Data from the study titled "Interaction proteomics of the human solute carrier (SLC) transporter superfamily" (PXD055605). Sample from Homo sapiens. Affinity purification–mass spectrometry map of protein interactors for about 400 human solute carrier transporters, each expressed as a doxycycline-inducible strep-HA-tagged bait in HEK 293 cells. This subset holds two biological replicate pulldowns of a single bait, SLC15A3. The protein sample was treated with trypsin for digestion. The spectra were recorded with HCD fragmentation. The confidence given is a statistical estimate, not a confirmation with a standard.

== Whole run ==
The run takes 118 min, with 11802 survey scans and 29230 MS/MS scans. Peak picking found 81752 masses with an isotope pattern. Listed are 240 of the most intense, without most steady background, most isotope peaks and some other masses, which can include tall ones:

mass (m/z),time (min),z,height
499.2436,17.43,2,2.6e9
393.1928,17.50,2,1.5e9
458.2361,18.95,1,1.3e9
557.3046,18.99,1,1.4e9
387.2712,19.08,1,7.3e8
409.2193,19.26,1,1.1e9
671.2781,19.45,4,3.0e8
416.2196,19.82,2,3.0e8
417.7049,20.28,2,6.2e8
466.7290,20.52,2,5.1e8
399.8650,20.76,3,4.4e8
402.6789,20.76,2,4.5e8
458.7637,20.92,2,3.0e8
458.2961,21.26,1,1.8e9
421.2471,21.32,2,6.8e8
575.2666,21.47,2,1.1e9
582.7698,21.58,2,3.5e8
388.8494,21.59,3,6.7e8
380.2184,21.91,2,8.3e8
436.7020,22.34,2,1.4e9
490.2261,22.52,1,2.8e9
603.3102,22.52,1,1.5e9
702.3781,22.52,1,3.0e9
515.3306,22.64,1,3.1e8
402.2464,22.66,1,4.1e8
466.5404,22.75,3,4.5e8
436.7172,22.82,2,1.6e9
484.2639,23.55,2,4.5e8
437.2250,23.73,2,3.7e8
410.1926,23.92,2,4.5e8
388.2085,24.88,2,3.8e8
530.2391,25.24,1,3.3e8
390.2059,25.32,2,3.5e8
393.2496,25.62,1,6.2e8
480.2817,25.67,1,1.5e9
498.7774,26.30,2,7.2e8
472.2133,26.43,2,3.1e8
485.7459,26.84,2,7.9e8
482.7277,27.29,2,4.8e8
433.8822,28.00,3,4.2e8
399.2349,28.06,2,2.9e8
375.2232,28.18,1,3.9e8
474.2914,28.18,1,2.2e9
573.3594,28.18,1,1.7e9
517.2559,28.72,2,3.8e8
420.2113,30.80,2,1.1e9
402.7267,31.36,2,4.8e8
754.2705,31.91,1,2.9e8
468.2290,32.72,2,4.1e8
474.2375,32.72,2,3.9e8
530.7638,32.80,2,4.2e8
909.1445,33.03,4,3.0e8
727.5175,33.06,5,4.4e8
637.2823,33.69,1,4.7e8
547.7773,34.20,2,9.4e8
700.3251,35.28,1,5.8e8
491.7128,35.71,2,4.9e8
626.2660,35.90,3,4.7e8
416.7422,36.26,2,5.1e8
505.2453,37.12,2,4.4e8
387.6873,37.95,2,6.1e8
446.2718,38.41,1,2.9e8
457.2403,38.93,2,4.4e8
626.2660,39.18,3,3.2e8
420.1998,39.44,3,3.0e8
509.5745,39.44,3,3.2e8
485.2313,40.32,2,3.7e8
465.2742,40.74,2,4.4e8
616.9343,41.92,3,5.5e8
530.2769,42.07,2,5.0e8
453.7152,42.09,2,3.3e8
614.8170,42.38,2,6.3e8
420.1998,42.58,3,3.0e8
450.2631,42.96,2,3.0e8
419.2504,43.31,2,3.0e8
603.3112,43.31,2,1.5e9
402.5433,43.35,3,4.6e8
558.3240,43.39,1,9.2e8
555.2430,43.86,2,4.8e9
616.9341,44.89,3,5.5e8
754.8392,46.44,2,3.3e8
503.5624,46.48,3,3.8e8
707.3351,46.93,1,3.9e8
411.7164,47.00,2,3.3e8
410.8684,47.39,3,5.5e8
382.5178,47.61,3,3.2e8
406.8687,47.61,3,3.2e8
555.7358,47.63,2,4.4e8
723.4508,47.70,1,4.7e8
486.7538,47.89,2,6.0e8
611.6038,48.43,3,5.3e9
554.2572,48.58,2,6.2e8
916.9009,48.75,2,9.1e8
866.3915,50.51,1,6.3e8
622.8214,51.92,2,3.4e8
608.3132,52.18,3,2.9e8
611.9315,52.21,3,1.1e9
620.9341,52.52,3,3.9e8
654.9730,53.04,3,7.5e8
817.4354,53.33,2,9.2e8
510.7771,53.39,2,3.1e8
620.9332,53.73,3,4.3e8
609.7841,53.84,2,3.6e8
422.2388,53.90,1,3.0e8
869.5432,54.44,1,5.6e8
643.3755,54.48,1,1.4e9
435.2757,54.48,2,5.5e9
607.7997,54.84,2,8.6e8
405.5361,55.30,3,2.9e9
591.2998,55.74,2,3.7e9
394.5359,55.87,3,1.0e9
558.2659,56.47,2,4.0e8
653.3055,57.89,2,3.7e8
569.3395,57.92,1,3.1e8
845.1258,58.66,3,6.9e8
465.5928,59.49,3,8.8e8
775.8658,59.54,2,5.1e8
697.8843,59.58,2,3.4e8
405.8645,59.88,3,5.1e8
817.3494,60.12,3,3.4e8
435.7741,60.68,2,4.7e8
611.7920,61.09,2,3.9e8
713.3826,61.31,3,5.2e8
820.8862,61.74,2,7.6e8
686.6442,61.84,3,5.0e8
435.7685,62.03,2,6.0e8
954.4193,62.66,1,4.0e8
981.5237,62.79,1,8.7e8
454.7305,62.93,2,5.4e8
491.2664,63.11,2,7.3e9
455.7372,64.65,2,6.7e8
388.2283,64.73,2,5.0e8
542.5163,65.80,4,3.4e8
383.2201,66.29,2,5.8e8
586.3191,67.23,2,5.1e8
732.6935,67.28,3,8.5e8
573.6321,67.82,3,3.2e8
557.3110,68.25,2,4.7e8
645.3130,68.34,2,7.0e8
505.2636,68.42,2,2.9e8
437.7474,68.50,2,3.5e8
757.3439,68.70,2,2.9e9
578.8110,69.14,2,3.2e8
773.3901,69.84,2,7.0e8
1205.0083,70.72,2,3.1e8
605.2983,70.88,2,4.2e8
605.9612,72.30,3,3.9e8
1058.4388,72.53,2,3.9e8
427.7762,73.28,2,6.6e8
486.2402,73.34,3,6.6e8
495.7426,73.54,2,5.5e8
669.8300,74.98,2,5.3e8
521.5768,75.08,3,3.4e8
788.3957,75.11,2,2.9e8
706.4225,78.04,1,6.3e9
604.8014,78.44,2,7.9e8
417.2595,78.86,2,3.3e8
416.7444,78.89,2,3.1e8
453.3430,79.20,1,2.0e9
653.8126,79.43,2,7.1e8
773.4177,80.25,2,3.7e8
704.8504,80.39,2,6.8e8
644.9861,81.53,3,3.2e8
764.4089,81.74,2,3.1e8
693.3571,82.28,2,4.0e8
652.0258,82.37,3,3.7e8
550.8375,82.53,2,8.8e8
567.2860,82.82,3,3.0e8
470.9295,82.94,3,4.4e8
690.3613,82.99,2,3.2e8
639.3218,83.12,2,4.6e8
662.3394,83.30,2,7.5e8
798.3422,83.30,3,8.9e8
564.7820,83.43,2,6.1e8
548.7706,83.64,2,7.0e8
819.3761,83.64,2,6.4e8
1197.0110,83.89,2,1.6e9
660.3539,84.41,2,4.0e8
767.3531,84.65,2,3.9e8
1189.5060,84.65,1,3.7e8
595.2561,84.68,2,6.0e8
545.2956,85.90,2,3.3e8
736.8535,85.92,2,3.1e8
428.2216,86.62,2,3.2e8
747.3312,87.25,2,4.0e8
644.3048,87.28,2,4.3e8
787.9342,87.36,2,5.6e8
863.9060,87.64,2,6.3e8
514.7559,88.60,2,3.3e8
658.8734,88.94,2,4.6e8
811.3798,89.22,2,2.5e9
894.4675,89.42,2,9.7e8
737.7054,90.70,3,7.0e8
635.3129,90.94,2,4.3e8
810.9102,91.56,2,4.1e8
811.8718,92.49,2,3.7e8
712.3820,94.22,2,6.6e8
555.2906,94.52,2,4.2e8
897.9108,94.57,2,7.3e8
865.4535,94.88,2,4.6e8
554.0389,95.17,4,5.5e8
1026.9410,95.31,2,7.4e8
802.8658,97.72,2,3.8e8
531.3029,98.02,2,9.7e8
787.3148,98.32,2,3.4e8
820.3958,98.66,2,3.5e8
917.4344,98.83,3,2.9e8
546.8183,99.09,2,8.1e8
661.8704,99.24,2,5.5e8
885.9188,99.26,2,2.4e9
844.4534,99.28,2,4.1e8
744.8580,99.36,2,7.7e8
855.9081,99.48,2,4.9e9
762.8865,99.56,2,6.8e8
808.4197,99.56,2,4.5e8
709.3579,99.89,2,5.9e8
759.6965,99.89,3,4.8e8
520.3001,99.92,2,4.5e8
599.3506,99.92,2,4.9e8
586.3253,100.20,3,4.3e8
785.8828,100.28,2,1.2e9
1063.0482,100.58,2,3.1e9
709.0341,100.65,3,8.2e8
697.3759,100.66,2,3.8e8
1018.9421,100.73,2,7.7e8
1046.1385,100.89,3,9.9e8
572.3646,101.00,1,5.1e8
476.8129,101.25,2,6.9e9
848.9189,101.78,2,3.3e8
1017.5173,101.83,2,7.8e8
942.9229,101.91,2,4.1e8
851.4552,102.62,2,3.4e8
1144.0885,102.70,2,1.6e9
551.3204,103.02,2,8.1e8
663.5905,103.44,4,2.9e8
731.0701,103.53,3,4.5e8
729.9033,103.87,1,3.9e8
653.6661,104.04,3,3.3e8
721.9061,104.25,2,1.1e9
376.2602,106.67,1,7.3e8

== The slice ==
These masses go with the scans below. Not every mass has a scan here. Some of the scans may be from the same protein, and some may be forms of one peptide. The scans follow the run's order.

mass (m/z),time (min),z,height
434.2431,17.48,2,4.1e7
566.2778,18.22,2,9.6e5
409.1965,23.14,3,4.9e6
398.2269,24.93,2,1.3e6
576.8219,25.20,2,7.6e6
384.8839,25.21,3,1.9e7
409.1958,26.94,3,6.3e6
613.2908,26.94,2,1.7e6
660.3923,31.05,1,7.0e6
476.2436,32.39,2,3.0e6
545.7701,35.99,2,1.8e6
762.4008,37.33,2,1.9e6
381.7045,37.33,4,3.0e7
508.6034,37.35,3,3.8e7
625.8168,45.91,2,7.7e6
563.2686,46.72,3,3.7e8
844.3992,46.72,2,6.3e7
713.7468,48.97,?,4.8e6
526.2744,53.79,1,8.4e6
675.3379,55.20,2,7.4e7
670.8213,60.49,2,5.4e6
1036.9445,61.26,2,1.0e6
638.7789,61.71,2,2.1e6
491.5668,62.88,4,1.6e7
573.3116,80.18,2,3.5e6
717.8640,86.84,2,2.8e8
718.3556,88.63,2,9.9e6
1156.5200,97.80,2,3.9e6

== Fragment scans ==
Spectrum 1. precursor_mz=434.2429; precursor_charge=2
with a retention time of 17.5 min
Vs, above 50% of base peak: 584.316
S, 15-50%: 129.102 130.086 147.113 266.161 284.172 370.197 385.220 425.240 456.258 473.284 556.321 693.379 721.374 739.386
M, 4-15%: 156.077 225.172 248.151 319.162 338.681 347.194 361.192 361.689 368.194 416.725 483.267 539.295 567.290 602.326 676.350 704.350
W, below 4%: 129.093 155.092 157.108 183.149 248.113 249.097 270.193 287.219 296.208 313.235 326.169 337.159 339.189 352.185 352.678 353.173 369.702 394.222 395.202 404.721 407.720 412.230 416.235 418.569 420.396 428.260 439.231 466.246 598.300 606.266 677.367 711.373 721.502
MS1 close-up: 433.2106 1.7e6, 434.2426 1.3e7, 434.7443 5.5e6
Hits: {"RIDAQHK": 0.99}
Ion assignments:
- 129.102: y1-H2O
- 130.086: y1-NH3
- 147.113: y1
- 266.161: y2-H2O
- 270.193: b2
- 284.172: y2
- 337.159: AQH internal
- 352.185: b6-H2O(2+)
- 352.678: b6-NH3(2+)
- 361.192: b6(2+)
- 368.194: b3-NH3
- 385.220: b3
- 394.222: y3-H2O
- 395.202: y3-NH3
- 412.230: y3
- 425.240: p-H2O(2+)
- 428.260: a4
- 439.231: b4-NH3
- 456.258: b4
- 466.246: y4-NH3
- 483.267: y4
- 556.321: a5
- 567.290: b5-NH3
- 584.316: b5
- 598.300: y5
- 693.379: a6
- 704.350: b6-NH3
- 711.373: y6
- 721.374: b6

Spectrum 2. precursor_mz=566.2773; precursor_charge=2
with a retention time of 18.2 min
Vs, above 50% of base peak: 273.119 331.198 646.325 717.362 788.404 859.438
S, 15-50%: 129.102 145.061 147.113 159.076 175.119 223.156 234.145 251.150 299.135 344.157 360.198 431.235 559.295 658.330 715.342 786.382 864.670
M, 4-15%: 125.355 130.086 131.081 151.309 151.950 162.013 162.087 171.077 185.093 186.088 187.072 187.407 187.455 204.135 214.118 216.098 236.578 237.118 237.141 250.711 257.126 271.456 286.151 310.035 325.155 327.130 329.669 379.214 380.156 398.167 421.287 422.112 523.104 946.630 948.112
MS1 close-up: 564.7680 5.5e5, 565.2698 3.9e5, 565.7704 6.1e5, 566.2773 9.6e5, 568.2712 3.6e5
Hits: {"SGQAAASQAGGAR": 0.99}
Ion assignments:
- 131.081: AS-CO internal
- 145.061: b2
- 159.076: AS internal
- 175.119: y1
- 186.088: GQ internal
- 214.118: AAA internal
- 216.098: SQ internal
- 257.126: GQA internal
- 273.119: b3
- 286.151: y3-NH3
- 327.130: b4-NH3
- 344.157: b4
- 360.198: y4
- 398.167: b5-NH3
- 431.235: y5
- 559.295: y6
- 646.325: y7
- 717.362: y8
- 788.404: y9
- 859.438: y10

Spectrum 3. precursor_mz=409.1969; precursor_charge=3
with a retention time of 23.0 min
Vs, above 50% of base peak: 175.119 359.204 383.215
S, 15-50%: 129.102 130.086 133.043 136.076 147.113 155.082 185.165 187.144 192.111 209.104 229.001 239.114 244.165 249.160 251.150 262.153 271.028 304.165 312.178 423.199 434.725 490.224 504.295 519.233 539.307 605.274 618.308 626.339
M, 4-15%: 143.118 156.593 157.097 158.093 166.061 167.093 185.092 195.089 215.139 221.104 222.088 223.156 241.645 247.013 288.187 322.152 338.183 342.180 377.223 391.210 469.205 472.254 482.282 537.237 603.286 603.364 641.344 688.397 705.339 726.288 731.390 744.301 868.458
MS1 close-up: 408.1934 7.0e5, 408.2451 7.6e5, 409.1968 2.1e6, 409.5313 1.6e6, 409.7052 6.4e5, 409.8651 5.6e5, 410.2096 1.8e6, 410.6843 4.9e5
Hits: {"THTT(+27.99)MSGVAHR": 0.80, "THT(+27.99)TMSGVAHR": 0.10}
Too few site-determining ions to place the modification firmly.
Ion assignments under the best match:
- 156.593: y2(2+)
- 158.093: y1-NH3
- 175.119: y1
- 192.111: y3(2+)
- 221.104: b2-H2O
- 239.114: b2
- 241.645: y4(2+)
- 312.178: y2
- 322.152: b3-H2O
- 383.215: y3
- 469.205: b4
- 482.282: y4
- 539.307: y5
- 626.339: y6
- 726.288: b7-H2O
- 744.301: b7

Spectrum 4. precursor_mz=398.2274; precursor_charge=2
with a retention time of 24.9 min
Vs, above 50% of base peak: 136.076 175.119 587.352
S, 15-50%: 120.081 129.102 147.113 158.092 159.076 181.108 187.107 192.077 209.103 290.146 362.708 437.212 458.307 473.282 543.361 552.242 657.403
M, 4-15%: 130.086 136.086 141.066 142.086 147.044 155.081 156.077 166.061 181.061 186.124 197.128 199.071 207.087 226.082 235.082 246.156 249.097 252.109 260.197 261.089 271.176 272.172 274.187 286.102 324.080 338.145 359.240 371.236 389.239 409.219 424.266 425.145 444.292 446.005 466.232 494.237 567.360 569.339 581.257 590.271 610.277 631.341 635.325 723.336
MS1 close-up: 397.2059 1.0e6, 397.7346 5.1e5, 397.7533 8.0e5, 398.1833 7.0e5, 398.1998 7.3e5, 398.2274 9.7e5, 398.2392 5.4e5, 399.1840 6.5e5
Hits: {"AHEVALR": 0.99}
Ion assignments:
- 158.092: y1-NH3
- 175.119: y1
- 181.108: a2
- 209.103: b2
- 271.176: y2-NH3
- 338.145: b3
- 359.240: y3
- 362.708: y6(2+)
- 409.219: a4
- 437.212: b4
- 458.307: y4
- 569.339: y5-H2O
- 587.352: y5

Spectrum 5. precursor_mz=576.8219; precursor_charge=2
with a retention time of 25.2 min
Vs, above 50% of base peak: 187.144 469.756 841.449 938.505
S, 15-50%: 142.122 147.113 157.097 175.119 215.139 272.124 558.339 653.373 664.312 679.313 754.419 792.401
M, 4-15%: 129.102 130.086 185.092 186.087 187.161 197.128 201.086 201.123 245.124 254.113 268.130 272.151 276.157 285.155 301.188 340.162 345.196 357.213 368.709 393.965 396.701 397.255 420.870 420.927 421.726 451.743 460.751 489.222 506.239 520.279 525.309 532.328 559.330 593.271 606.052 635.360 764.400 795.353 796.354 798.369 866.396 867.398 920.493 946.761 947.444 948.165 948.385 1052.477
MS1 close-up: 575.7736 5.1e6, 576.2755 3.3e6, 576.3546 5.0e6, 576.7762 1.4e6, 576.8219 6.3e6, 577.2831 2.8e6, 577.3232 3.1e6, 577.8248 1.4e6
Hits: {"ITPSTQQHLK": 0.99}
Ion assignments:
- 129.102: y1-H2O
- 130.086: y1-NH3
- 147.113: y1
- 157.097: PS-CO internal
- 185.092: PS internal
- 187.144: a2
- 197.128: b2-H2O
- 215.139: b2
- 368.709: y6-H2O(2+)
- 397.255: y3
- 460.751: y8-H2O(2+)
- 469.756: y8(2+)
- 520.279: y9(2+)
- 525.309: y4
- 653.373: y5
- 679.313: PSTQQH internal
- 754.419: y6
- 841.449: y7
- 920.493: y8-H2O
- 938.505: y8

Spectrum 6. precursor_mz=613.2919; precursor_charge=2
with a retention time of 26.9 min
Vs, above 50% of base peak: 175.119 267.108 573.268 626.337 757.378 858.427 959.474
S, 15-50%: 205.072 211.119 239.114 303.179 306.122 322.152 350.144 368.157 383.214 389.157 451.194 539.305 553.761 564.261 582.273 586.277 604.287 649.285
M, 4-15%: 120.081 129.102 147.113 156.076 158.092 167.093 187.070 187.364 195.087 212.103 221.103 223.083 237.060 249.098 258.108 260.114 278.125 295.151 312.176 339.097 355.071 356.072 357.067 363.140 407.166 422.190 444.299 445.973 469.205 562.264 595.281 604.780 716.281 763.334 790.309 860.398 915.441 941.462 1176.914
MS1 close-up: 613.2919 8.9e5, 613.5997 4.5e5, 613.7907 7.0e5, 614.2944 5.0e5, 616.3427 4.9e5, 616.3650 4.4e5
Hits: {"(+27.99)-THTTMSGVAHR": 0.75, "T(+27.99)HTTMSGVAHR": 0.15}
Too few site-determining ions to place the modification firmly.
Ion assignments under the best match:
- 158.092: y1-NH3
- 175.119: y1
- 239.114: a2
- 249.098: b2-H2O
- 267.108: b2
- 295.151: y2-NH3
- 312.176: y2
- 350.144: b3-H2O
- 368.157: b3
- 383.214: y3
- 422.190: b8(2+)
- 451.194: b4-H2O
- 469.205: b4
- 539.305: y5
- 604.287: p-H2O(2+)
- 604.780: p-NH3(2+)
- 626.337: y6
- 757.378: y7
- 858.427: y8
- 941.462: y9-H2O
- 959.474: y9

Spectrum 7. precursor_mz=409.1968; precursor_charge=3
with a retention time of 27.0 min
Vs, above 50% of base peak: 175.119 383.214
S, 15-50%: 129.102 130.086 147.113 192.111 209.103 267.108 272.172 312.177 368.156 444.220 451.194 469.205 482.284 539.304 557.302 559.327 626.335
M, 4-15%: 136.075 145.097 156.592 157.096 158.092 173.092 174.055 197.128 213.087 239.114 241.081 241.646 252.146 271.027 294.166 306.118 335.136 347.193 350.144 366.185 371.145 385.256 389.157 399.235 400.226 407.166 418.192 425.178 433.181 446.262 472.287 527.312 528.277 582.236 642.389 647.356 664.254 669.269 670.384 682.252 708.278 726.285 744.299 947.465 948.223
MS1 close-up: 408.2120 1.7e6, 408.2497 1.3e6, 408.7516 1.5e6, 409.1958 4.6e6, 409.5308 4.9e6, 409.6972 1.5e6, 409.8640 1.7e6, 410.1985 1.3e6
Hits: {"(+27.99)-THTTMSGVAHR": 0.80}
Ion assignments:
- 129.102: GV-CO internal
- 156.592: y2(2+)
- 157.096: GV internal
- 158.092: y1-NH3
- 175.119: y1
- 192.111: y3(2+)
- 209.103: AH internal
- 239.114: a2
- 241.646: y4(2+)
- 267.108: b2
- 294.166: y2-H2O
- 312.177: y2
- 335.136: b6-H2O(2+)
- 350.144: b3-H2O
- 366.185: y3-NH3
- 368.156: b3
- 383.214: y3
- 451.194: b4-H2O
- 469.205: b4
- 482.284: y4
- 539.304: y5
- 582.236: b5-H2O
- 626.335: y6
- 669.269: b6-H2O
- 726.285: b7-H2O
- 744.299: b7

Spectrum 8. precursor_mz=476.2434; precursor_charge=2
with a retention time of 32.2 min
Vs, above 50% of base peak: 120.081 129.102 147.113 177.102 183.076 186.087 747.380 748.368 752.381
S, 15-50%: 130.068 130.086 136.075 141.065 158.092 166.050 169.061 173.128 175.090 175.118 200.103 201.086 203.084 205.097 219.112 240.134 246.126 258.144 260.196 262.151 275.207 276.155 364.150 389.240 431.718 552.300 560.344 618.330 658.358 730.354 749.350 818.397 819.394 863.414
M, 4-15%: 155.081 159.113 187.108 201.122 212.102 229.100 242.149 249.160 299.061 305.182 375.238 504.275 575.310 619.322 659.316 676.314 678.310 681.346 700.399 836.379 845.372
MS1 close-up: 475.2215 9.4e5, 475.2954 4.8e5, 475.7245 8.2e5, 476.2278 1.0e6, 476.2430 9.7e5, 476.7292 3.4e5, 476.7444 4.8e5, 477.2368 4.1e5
Hits: {"AQAEYIEK": 0.99}
Ion assignments:
- 129.102: y1-H2O
- 130.086: y1-NH3
- 136.075: imm(Y)
- 147.113: y1
- 183.076: b2-NH3
- 200.103: b2
- 258.144: y2-H2O
- 276.155: y2
- 364.150: AEY internal
- 389.240: y3
- 431.718: y7-H2O(2+)
- 552.300: y4
- 681.346: y5
- 752.381: y6
- 863.414: y7-NH3

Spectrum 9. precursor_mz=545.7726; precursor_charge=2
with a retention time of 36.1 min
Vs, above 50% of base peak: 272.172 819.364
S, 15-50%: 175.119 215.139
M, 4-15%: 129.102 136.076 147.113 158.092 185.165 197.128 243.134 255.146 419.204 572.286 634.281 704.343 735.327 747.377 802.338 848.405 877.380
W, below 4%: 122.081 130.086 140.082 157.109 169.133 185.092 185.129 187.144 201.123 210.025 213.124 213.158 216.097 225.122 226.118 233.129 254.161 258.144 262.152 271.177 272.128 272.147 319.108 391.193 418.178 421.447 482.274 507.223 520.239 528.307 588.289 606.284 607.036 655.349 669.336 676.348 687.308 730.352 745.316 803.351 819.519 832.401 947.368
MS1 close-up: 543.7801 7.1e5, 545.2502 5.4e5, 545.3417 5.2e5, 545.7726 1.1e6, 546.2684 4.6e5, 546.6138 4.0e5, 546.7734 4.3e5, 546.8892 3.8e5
Hits: {"EILTNEESR": 0.99}
Ion assignments:
- 157.109: y1-H2O
- 158.092: y1-NH3
- 175.119: y1
- 215.139: a2
- 225.122: b2-H2O
- 243.134: b2
- 262.152: y2
- 391.193: y3
- 520.239: y4
- 634.281: y5
- 735.327: y6
- 848.405: y7

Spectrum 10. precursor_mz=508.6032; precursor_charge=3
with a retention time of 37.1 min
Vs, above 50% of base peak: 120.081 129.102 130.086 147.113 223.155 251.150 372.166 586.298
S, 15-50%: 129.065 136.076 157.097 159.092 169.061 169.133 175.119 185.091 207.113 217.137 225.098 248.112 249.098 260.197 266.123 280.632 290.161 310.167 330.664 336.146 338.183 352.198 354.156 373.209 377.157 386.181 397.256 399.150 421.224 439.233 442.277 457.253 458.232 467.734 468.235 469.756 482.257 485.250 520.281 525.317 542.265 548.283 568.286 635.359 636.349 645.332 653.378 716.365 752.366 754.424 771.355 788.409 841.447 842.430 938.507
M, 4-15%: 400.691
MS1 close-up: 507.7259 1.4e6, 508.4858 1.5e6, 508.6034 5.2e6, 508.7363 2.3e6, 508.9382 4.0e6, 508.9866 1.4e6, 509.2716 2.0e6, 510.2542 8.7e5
Against scan 5, the neutral mass is about 371.16 Da heavier. Recurring here: scan 5's y3, y4, y5, y6, y7, y8, y8(2+) and y9(2+). Shifted by that mass: scan 5's b2 to 586.298 (b5 here).
Hits: {"FSHITPSTQQHLK": 0.99}
Ion assignments:
- 120.081: imm(F)
- 129.102: y1-H2O
- 130.086: y1-NH3
- 147.113: y1
- 157.097: PS-CO internal
- 185.091: PS internal
- 207.113: a2
- 223.155: HI-CO internal
- 225.098: SH internal
- 251.150: HI internal
- 260.197: y2
- 266.123: QH internal
- 338.183: SHI internal
- 352.198: HIT internal
- 354.156: b3-H2O
- 372.166: b3
- 397.256: y3
- 439.233: SHIT internal
- 457.253: a4
- 469.756: y8(2+)
- 485.250: b4
- 520.281: y9(2+)
- 525.317: y4
- 568.286: b5-H2O
- 586.298: b5
- 636.349: y5-NH3
- 653.378: y5
- 752.366: b7-H2O
- 754.424: y6
- 841.447: y7
- 938.507: y8

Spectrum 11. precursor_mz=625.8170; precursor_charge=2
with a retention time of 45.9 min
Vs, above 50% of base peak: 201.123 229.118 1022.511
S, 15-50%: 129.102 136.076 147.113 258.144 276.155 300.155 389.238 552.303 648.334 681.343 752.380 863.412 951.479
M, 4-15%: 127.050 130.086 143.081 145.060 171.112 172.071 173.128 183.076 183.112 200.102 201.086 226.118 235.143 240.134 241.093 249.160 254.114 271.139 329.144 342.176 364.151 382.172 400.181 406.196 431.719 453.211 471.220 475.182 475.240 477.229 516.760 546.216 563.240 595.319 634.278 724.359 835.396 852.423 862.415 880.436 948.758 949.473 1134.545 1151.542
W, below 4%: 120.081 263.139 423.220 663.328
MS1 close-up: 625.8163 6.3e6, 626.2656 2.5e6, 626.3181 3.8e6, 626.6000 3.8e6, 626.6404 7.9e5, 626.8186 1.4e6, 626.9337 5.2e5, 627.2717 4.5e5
Relative to scan 8, the neutral mass is about 299.15 Da heavier. The peaks in common include that scan's y1, y2, y3, y4, y5 and y6.
Hits: {"VEAAQAEYIEK": 0.99}
Ion assignments:
- 129.102: y1-H2O
- 130.086: y1-NH3
- 136.076: imm(Y)
- 143.081: AA internal
- 147.113: y1
- 183.076: EA-H2O internal
- 200.102: AQ internal
- 201.086: EA internal
- 201.123: a2
- 229.118: b2
- 258.144: y2-H2O
- 271.139: AAQ internal
- 276.155: y2
- 300.155: b3
- 329.144: QAE internal
- 342.176: AAQA internal
- 364.151: AEY internal
- 389.238: y3
- 400.181: EAAQ internal
- 406.196: EYI internal
- 431.719: y7-H2O(2+)
- 552.303: y4
- 663.328: y5-H2O
- 681.343: y5
- 752.380: y6
- 863.412: y7-NH3
- 880.436: y7
- 951.479: y8
- 1022.511: y9
- 1151.542: y10

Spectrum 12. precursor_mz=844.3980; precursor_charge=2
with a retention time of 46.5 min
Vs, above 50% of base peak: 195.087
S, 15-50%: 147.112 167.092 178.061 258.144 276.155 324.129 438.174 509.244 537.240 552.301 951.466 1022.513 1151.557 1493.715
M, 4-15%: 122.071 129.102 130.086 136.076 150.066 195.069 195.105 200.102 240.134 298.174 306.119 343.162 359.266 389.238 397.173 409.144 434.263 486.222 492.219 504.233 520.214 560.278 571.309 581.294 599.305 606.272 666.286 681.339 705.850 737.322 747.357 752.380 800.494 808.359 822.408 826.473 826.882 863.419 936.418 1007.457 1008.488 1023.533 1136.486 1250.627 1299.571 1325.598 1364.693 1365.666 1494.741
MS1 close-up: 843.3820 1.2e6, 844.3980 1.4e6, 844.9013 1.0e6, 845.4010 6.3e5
Against scan 11, this peptide measures about 437.16 Da heavier. Shared peaks include scan 11's y2, y3, y4, y5, y6, y8, y9 and y10. Shifted by that mass: that scan's b2 to 666.286 (b6 here), b3 to 737.322 (b7 here).
Hits: {"GHENVEAAQAEYIEK": 0.99}
Ion assignments:
- 129.102: y1-H2O
- 130.086: y1-NH3
- 136.076: imm(Y)
- 147.112: y1
- 167.092: a2
- 195.087: b2
- 200.102: AQ internal
- 258.144: y2-H2O
- 276.155: y2
- 306.119: b3-H2O
- 324.129: b3
- 343.162: ENV internal
- 389.238: y3
- 438.174: b4
- 504.233: b10(2+)
- 509.244: a5
- 520.214: b5-NH3
- 537.240: b5
- 552.301: y4
- 666.286: b6
- 681.339: y5
- 737.322: b7
- 747.357: y13(2+)
- 752.380: y6
- 808.359: b8
- 863.419: y7-NH3
- 936.418: b9
- 951.466: y8
- 1007.457: b10
- 1022.513: y9
- 1136.486: b11
- 1151.557: y10
- 1250.627: y11
- 1299.571: b12
- 1493.715: y13

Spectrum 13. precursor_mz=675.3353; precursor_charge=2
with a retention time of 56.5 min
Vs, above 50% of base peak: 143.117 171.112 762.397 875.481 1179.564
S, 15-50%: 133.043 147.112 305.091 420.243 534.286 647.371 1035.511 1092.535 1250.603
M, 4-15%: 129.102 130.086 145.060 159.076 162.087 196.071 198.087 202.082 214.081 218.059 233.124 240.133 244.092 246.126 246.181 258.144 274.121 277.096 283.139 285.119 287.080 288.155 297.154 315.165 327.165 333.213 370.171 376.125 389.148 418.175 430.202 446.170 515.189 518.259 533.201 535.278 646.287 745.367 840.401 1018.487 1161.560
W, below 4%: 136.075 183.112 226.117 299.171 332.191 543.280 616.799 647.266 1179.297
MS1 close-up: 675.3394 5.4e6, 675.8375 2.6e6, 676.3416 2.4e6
Hits: {"VASGC(+57.02)LDINSSVK": 0.90}
Ion assignments:
- 129.102: y1-H2O
- 130.086: y1-NH3
- 133.043: imm(C(cam))
- 143.117: a2
- 145.060: SG internal
- 147.112: y1
- 159.076: AS internal
- 171.112: b2
- 202.082: NS internal
- 218.059: GC(+57.02) internal
- 240.133: b3-H2O
- 246.126: C(+57.02)L-CO internal
- 246.181: y2
- 258.144: b3
- 274.121: C(+57.02)L internal
- 287.080: SGC(+57.02)-H2O internal
- 297.154: b4-H2O
- 305.091: SGC(+57.02) internal
- 315.165: b4
- 333.213: y3
- 376.125: ASGC(+57.02) internal
- 389.148: C(+57.02)LD internal
- 418.175: SGC(+57.02)L internal
- 420.243: y4
- 446.170: GC(+57.02)LD internal
- 518.259: y9(2+)
- 534.286: y5
- 616.799: y12-H2O(2+)
- 647.371: y6
- 745.367: y7-NH3
- 762.397: y7
- 875.481: y8
- 1018.487: y9-NH3
- 1035.511: y9
- 1092.535: y10
- 1161.560: y11-H2O
- 1179.564: y11
- 1250.603: y12

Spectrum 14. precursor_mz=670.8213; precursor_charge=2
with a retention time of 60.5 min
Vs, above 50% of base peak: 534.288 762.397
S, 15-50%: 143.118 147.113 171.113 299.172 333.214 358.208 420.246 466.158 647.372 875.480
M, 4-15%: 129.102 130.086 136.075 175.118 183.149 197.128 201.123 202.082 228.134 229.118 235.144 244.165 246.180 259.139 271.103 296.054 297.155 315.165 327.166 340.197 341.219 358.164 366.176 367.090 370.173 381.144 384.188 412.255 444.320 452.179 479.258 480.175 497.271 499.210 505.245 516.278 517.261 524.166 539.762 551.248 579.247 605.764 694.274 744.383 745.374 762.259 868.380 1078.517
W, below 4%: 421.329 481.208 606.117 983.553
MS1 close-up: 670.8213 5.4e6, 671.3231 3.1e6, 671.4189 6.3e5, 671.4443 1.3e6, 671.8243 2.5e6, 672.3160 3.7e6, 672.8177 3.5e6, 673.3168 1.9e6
Against scan 13, the neutral mass is about 9.03 Da lighter. Shared peaks include that scan's y1, y2, y3, y4, y5, y6, y7 and y8.
Hits: {"VASGC(+47.98)LDINSSVK": 0.90}
Ion assignments:
- 129.102: y1-H2O
- 130.086: y1-NH3
- 143.118: a2
- 147.113: y1
- 171.113: b2
- 201.123: LD-CO internal
- 202.082: NS internal
- 228.134: IN internal
- 229.118: LD internal
- 246.180: y2
- 296.054: SGC(+47.98) internal
- 297.155: b4-H2O
- 315.165: b4
- 333.214: y3
- 367.090: ASGC(+47.98) internal
- 420.246: y4
- 466.158: b5
- 516.278: y5-H2O
- 517.261: y5-NH3
- 534.288: y5
- 551.248: a6
- 579.247: b6
- 647.372: y6
- 694.274: b7
- 744.383: y7-H2O
- 745.374: y7-NH3
- 762.397: y7
- 875.480: y8

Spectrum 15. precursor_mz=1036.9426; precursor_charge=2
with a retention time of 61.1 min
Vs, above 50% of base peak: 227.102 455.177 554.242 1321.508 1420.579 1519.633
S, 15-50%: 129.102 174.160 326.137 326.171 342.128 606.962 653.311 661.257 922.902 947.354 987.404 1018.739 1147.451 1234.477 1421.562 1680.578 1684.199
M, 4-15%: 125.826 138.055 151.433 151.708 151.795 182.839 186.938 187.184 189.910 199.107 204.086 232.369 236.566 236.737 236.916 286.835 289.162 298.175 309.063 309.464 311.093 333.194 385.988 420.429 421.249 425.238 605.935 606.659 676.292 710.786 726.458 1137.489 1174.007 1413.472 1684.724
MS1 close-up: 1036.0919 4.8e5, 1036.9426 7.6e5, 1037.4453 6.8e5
Hits: {"(+42.01)-ADPEVVVSSC(+57.02)SSHEEENR": 0.99}
Ion assignments:
- 199.107: PE-CO internal
- 227.102: PE internal
- 289.162: y2
- 326.137: b3
- 326.171: PEV internal
- 342.128: DPE internal
- 425.238: PEVV internal
- 455.177: b4
- 554.242: b5
- 653.311: b6
- 661.257: y11(2+)
- 676.292: y5
- 710.786: y12(2+)
- 922.902: y16(2+)
- 987.404: y8
- 1147.451: y9
- 1234.477: y10
- 1321.508: y11
- 1420.579: y12
- 1519.633: y13

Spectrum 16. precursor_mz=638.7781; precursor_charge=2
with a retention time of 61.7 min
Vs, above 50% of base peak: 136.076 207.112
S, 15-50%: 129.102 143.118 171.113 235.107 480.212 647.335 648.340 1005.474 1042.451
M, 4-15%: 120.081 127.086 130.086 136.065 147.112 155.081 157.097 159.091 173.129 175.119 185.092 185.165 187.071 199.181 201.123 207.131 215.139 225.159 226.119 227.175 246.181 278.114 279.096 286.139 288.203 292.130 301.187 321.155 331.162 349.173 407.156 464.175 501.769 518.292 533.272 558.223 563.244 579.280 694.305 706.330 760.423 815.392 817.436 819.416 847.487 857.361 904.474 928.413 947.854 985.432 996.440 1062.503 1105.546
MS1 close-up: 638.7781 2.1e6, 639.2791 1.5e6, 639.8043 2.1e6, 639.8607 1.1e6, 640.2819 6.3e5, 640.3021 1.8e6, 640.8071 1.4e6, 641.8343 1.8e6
Hits: {"AYGGAYDVMS(+27.99)SK": 0.45, "AYGGAYDVMSS(+27.99)K": 0.45}
Too few site-determining ions to place the modification firmly.
Ion assignments under the best match:
- 129.102: y1-H2O
- 130.086: y1-NH3
- 136.076: imm(Y)
- 147.112: y1
- 207.112: a2
- 235.107: b2
- 278.114: YGG internal
- 279.096: YD internal
- 292.130: b3
- 331.162: y3-H2O
- 349.173: y3
- 407.156: GAYD internal
- 480.212: y4
- 579.280: y5
- 694.305: y6
- 857.361: y7
- 928.413: y8
- 985.432: y9
- 1042.451: y10

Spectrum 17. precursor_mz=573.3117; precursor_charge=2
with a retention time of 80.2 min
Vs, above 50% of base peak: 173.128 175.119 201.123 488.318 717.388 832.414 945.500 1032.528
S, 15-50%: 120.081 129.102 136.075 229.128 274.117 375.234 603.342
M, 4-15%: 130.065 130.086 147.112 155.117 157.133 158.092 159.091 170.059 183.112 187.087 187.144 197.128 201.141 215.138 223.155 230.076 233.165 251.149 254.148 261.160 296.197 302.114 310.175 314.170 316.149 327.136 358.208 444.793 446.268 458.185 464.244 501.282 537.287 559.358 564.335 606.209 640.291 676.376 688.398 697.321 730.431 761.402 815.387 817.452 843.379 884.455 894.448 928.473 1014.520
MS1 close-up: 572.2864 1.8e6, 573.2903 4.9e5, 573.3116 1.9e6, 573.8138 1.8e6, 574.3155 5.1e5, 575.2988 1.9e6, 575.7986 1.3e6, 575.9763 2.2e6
Hits: {"ISLDNDISIR": 0.99}
Ion assignments:
- 158.092: y1-NH3
- 173.128: a2
- 175.119: y1
- 183.112: b2-H2O
- 201.123: b2
- 230.076: DN internal
- 296.197: b3-H2O
- 316.149: SLD internal
- 358.208: y3-NH3
- 375.234: y3
- 458.185: LDND internal
- 464.244: y8-H2O(2+)
- 488.318: y4
- 603.342: y5
- 640.291: b6-H2O
- 717.388: y6
- 815.387: y7-NH3
- 832.414: y7
- 928.473: y8-NH3
- 945.500: y8
- 1014.520: y9-H2O
- 1032.528: y9

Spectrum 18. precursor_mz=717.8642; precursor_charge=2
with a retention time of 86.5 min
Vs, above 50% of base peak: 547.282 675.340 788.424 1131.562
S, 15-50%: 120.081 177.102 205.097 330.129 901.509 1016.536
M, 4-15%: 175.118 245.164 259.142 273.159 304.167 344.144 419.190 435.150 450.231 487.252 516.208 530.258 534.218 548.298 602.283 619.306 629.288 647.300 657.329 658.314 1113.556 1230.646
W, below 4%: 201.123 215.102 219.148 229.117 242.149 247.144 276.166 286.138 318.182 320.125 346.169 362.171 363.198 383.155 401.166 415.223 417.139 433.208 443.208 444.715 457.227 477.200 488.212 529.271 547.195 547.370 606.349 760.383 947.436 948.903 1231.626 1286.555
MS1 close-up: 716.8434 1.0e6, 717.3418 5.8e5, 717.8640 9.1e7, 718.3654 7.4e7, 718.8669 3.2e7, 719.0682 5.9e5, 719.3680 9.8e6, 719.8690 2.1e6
Hits: {"GFVDDIIQPSSTR": 0.99}
Ion assignments:
- 120.081: imm(F)
- 175.118: y1
- 177.102: a2
- 201.123: DI-CO internal
- 205.097: b2
- 215.102: VD internal
- 219.148: FV-CO internal
- 229.117: DI internal
- 242.149: IQ internal
- 247.144: FV internal
- 259.142: y2-NH3
- 276.166: y2
- 304.167: b3
- 330.129: VDD internal
- 344.144: DDI internal
- 346.169: y3-NH3
- 362.171: FVD internal
- 363.198: y3
- 419.190: b4
- 433.208: y4-NH3
- 450.231: y4
- 457.227: DDII internal
- 477.200: FVDD internal
- 516.208: b5-H2O
- 529.271: y5-H2O
- 530.258: y5-NH3
- 534.218: b5
- 547.282: y5
- 619.306: a6
- 629.288: b6-H2O
- 647.300: b6
- 657.329: y6-H2O
- 658.314: y6-NH3
- 675.340: y6
- 760.383: b7
- 788.424: y7
- 901.509: y8
- 1016.536: y9
- 1113.556: y10-H2O
- 1131.562: y10

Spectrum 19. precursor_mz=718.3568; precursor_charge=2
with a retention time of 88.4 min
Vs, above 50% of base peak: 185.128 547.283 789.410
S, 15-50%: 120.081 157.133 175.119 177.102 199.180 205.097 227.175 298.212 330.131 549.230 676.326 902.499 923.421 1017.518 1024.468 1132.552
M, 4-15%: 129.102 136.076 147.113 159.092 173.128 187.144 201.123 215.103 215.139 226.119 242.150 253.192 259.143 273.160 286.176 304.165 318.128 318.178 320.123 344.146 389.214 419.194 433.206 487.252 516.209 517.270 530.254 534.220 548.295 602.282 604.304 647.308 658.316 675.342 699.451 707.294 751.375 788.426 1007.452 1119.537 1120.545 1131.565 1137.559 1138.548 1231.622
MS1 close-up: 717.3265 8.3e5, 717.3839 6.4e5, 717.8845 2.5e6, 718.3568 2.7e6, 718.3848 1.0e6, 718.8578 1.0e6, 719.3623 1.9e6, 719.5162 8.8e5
Against scan 18, this peptide measures about 0.99 Da heavier. Shared peaks include scan 18's b2, b3, b4, b5, b6, y1 and y5. Shifted by that mass: that scan's y6 to 676.326, y7 to 789.410, y8 to 902.499, y9 to 1017.518, y10 to 1132.552.
Hits: {"GFVDDIIQ(+0.98)PSSTR": 0.99}
Ion assignments:
- 120.081: imm(F)
- 175.119: y1
- 177.102: a2
- 199.180: II-CO internal
- 205.097: b2
- 215.103: VD internal
- 227.175: II internal
- 259.143: y2-NH3
- 304.165: b3
- 330.131: VDD internal
- 344.146: DDI internal
- 419.194: b4
- 433.206: y4-NH3
- 516.209: b5-H2O
- 530.254: y5-NH3
- 534.220: b5
- 547.283: y5
- 647.308: b6
- 658.316: y6-H2O
- 676.326: y6
- 789.410: y7
- 902.499: y8
- 1017.518: y9
- 1132.552: y10
- 1231.622: y11

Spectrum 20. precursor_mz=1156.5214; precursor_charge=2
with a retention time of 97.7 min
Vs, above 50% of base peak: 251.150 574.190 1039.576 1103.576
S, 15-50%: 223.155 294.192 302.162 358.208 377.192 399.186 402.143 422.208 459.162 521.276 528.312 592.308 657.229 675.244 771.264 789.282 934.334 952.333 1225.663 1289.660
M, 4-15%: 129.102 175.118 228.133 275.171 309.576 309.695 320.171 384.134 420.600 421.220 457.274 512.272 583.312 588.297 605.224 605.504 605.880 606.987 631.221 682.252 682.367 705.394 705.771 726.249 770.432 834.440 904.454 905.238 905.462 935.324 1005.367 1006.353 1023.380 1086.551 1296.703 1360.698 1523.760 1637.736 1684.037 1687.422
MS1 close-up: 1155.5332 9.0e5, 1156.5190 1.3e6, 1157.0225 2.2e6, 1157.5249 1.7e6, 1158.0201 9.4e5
Hits: {"HLC(+47.98)GDTNYAWPTAEIAVM(+15.99)GAK": 0.90}
Ion assignments:
- 129.102: y1-H2O
- 223.155: a2
- 251.150: b2
- 275.171: y3
- 358.208: y4-CH4SO
- 384.134: b3-H2O
- 399.186: PTAE internal
- 402.143: b3
- 422.208: y4
- 457.274: y5-CH4SO
- 459.162: b4
- 512.272: PTAEI internal
- 521.276: y5
- 528.312: y6-CH4SO
- 574.190: b5
- 583.312: PTAEIA internal
- 592.308: y6
- 605.224: b10(2+)
- 657.229: b6-H2O
- 675.244: b6
- 705.394: y7
- 771.264: b7-H2O
- 789.282: b7
- 834.440: y8
- 905.462: y9
- 934.334: b8-H2O
- 935.324: b8-NH3
- 952.333: b8
- 1005.367: b9-H2O
- 1006.353: b9-NH3
- 1023.380: b9
- 1039.576: y11-CH4SO
- 1086.551: y11-NH3
- 1103.576: y11
- 1225.663: y12-CH4SO
- 1289.660: y12
- 1360.698: y13
- 1523.760: y14

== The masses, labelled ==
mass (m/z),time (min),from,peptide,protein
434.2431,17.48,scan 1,RIDAQHK,PCCB
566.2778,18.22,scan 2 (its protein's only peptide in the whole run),SGQAAASQAGGAR,CHSY1 (rests on one peptide)
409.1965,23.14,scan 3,THTT(+27.99)MSGVAHR (site uncertain),PCCB
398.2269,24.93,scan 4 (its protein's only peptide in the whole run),AHEVALR,C15orf61 (rests on one peptide)
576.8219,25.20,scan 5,ITPSTQQHLK,TMBIM6
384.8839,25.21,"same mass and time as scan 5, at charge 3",ITPSTQQHLK,TMBIM6
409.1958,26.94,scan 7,(+27.99)-THTTMSGVAHR (uncertain),"PCCB, if the peptide is right"
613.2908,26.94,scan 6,(+27.99)-THTTMSGVAHR (site uncertain),PCCB
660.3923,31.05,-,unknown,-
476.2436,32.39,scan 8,AQAEYIEK,PCCB
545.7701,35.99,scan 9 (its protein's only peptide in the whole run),EILTNEESR,DNAJC12 (rests on one peptide)
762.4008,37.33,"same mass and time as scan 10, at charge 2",FSHITPSTQQHLK,TMBIM6
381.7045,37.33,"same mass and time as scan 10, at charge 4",FSHITPSTQQHLK,TMBIM6
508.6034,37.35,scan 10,FSHITPSTQQHLK,TMBIM6
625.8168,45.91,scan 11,VEAAQAEYIEK,PCCB
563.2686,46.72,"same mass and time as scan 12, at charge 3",GHENVEAAQAEYIEK,PCCB
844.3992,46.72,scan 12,GHENVEAAQAEYIEK,PCCB
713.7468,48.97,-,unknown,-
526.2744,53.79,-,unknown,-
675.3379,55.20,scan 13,VASGC(+57.02)LDINSSVK,PCCB
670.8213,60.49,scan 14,VASGC(+47.98)LDINSSVK,PCCB
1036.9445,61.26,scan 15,(+42.01)-ADPEVVVSSC(+57.02)SSHEEENR,MCOLN3
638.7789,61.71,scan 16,AYGGAYDVMS(+27.99)SK (site uncertain),PCCB
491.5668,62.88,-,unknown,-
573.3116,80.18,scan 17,ISLDNDISIR,MCOLN3
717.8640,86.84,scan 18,GFVDDIIQPSSTR,PCCB
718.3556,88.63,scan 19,GFVDDIIQ(+0.98)PSSTR,PCCB
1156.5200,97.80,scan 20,HLC(+47.98)GDTNYAWPTAEIAVM(+15.99)GAK,PCCB

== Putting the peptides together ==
- Scans 1, 3, 6, 8, 11, 12, 13, 14, 16, 18, 19 and 20: 9 peptides of Propionyl-CoA carboxylase beta chain, mitochondrial (PCCB, P05166). These scans cover residues 54-60, 249-259, 361-373, 434-466, 475-489 and 500-512 of its 539 residues. Scan 7 may belong here too.
- Scans 5 and 10: 2 peptides of Bax inhibitor 1 (TMBIM6, P55061). These scans cover residues 16-28 of its 237 residues.
- Scans 15 and 17: 2 peptides of Mucolipin-3 (MCOLN3, Q8TDD5). These scans cover residues 2-19 and 258-267 of its 553 residues.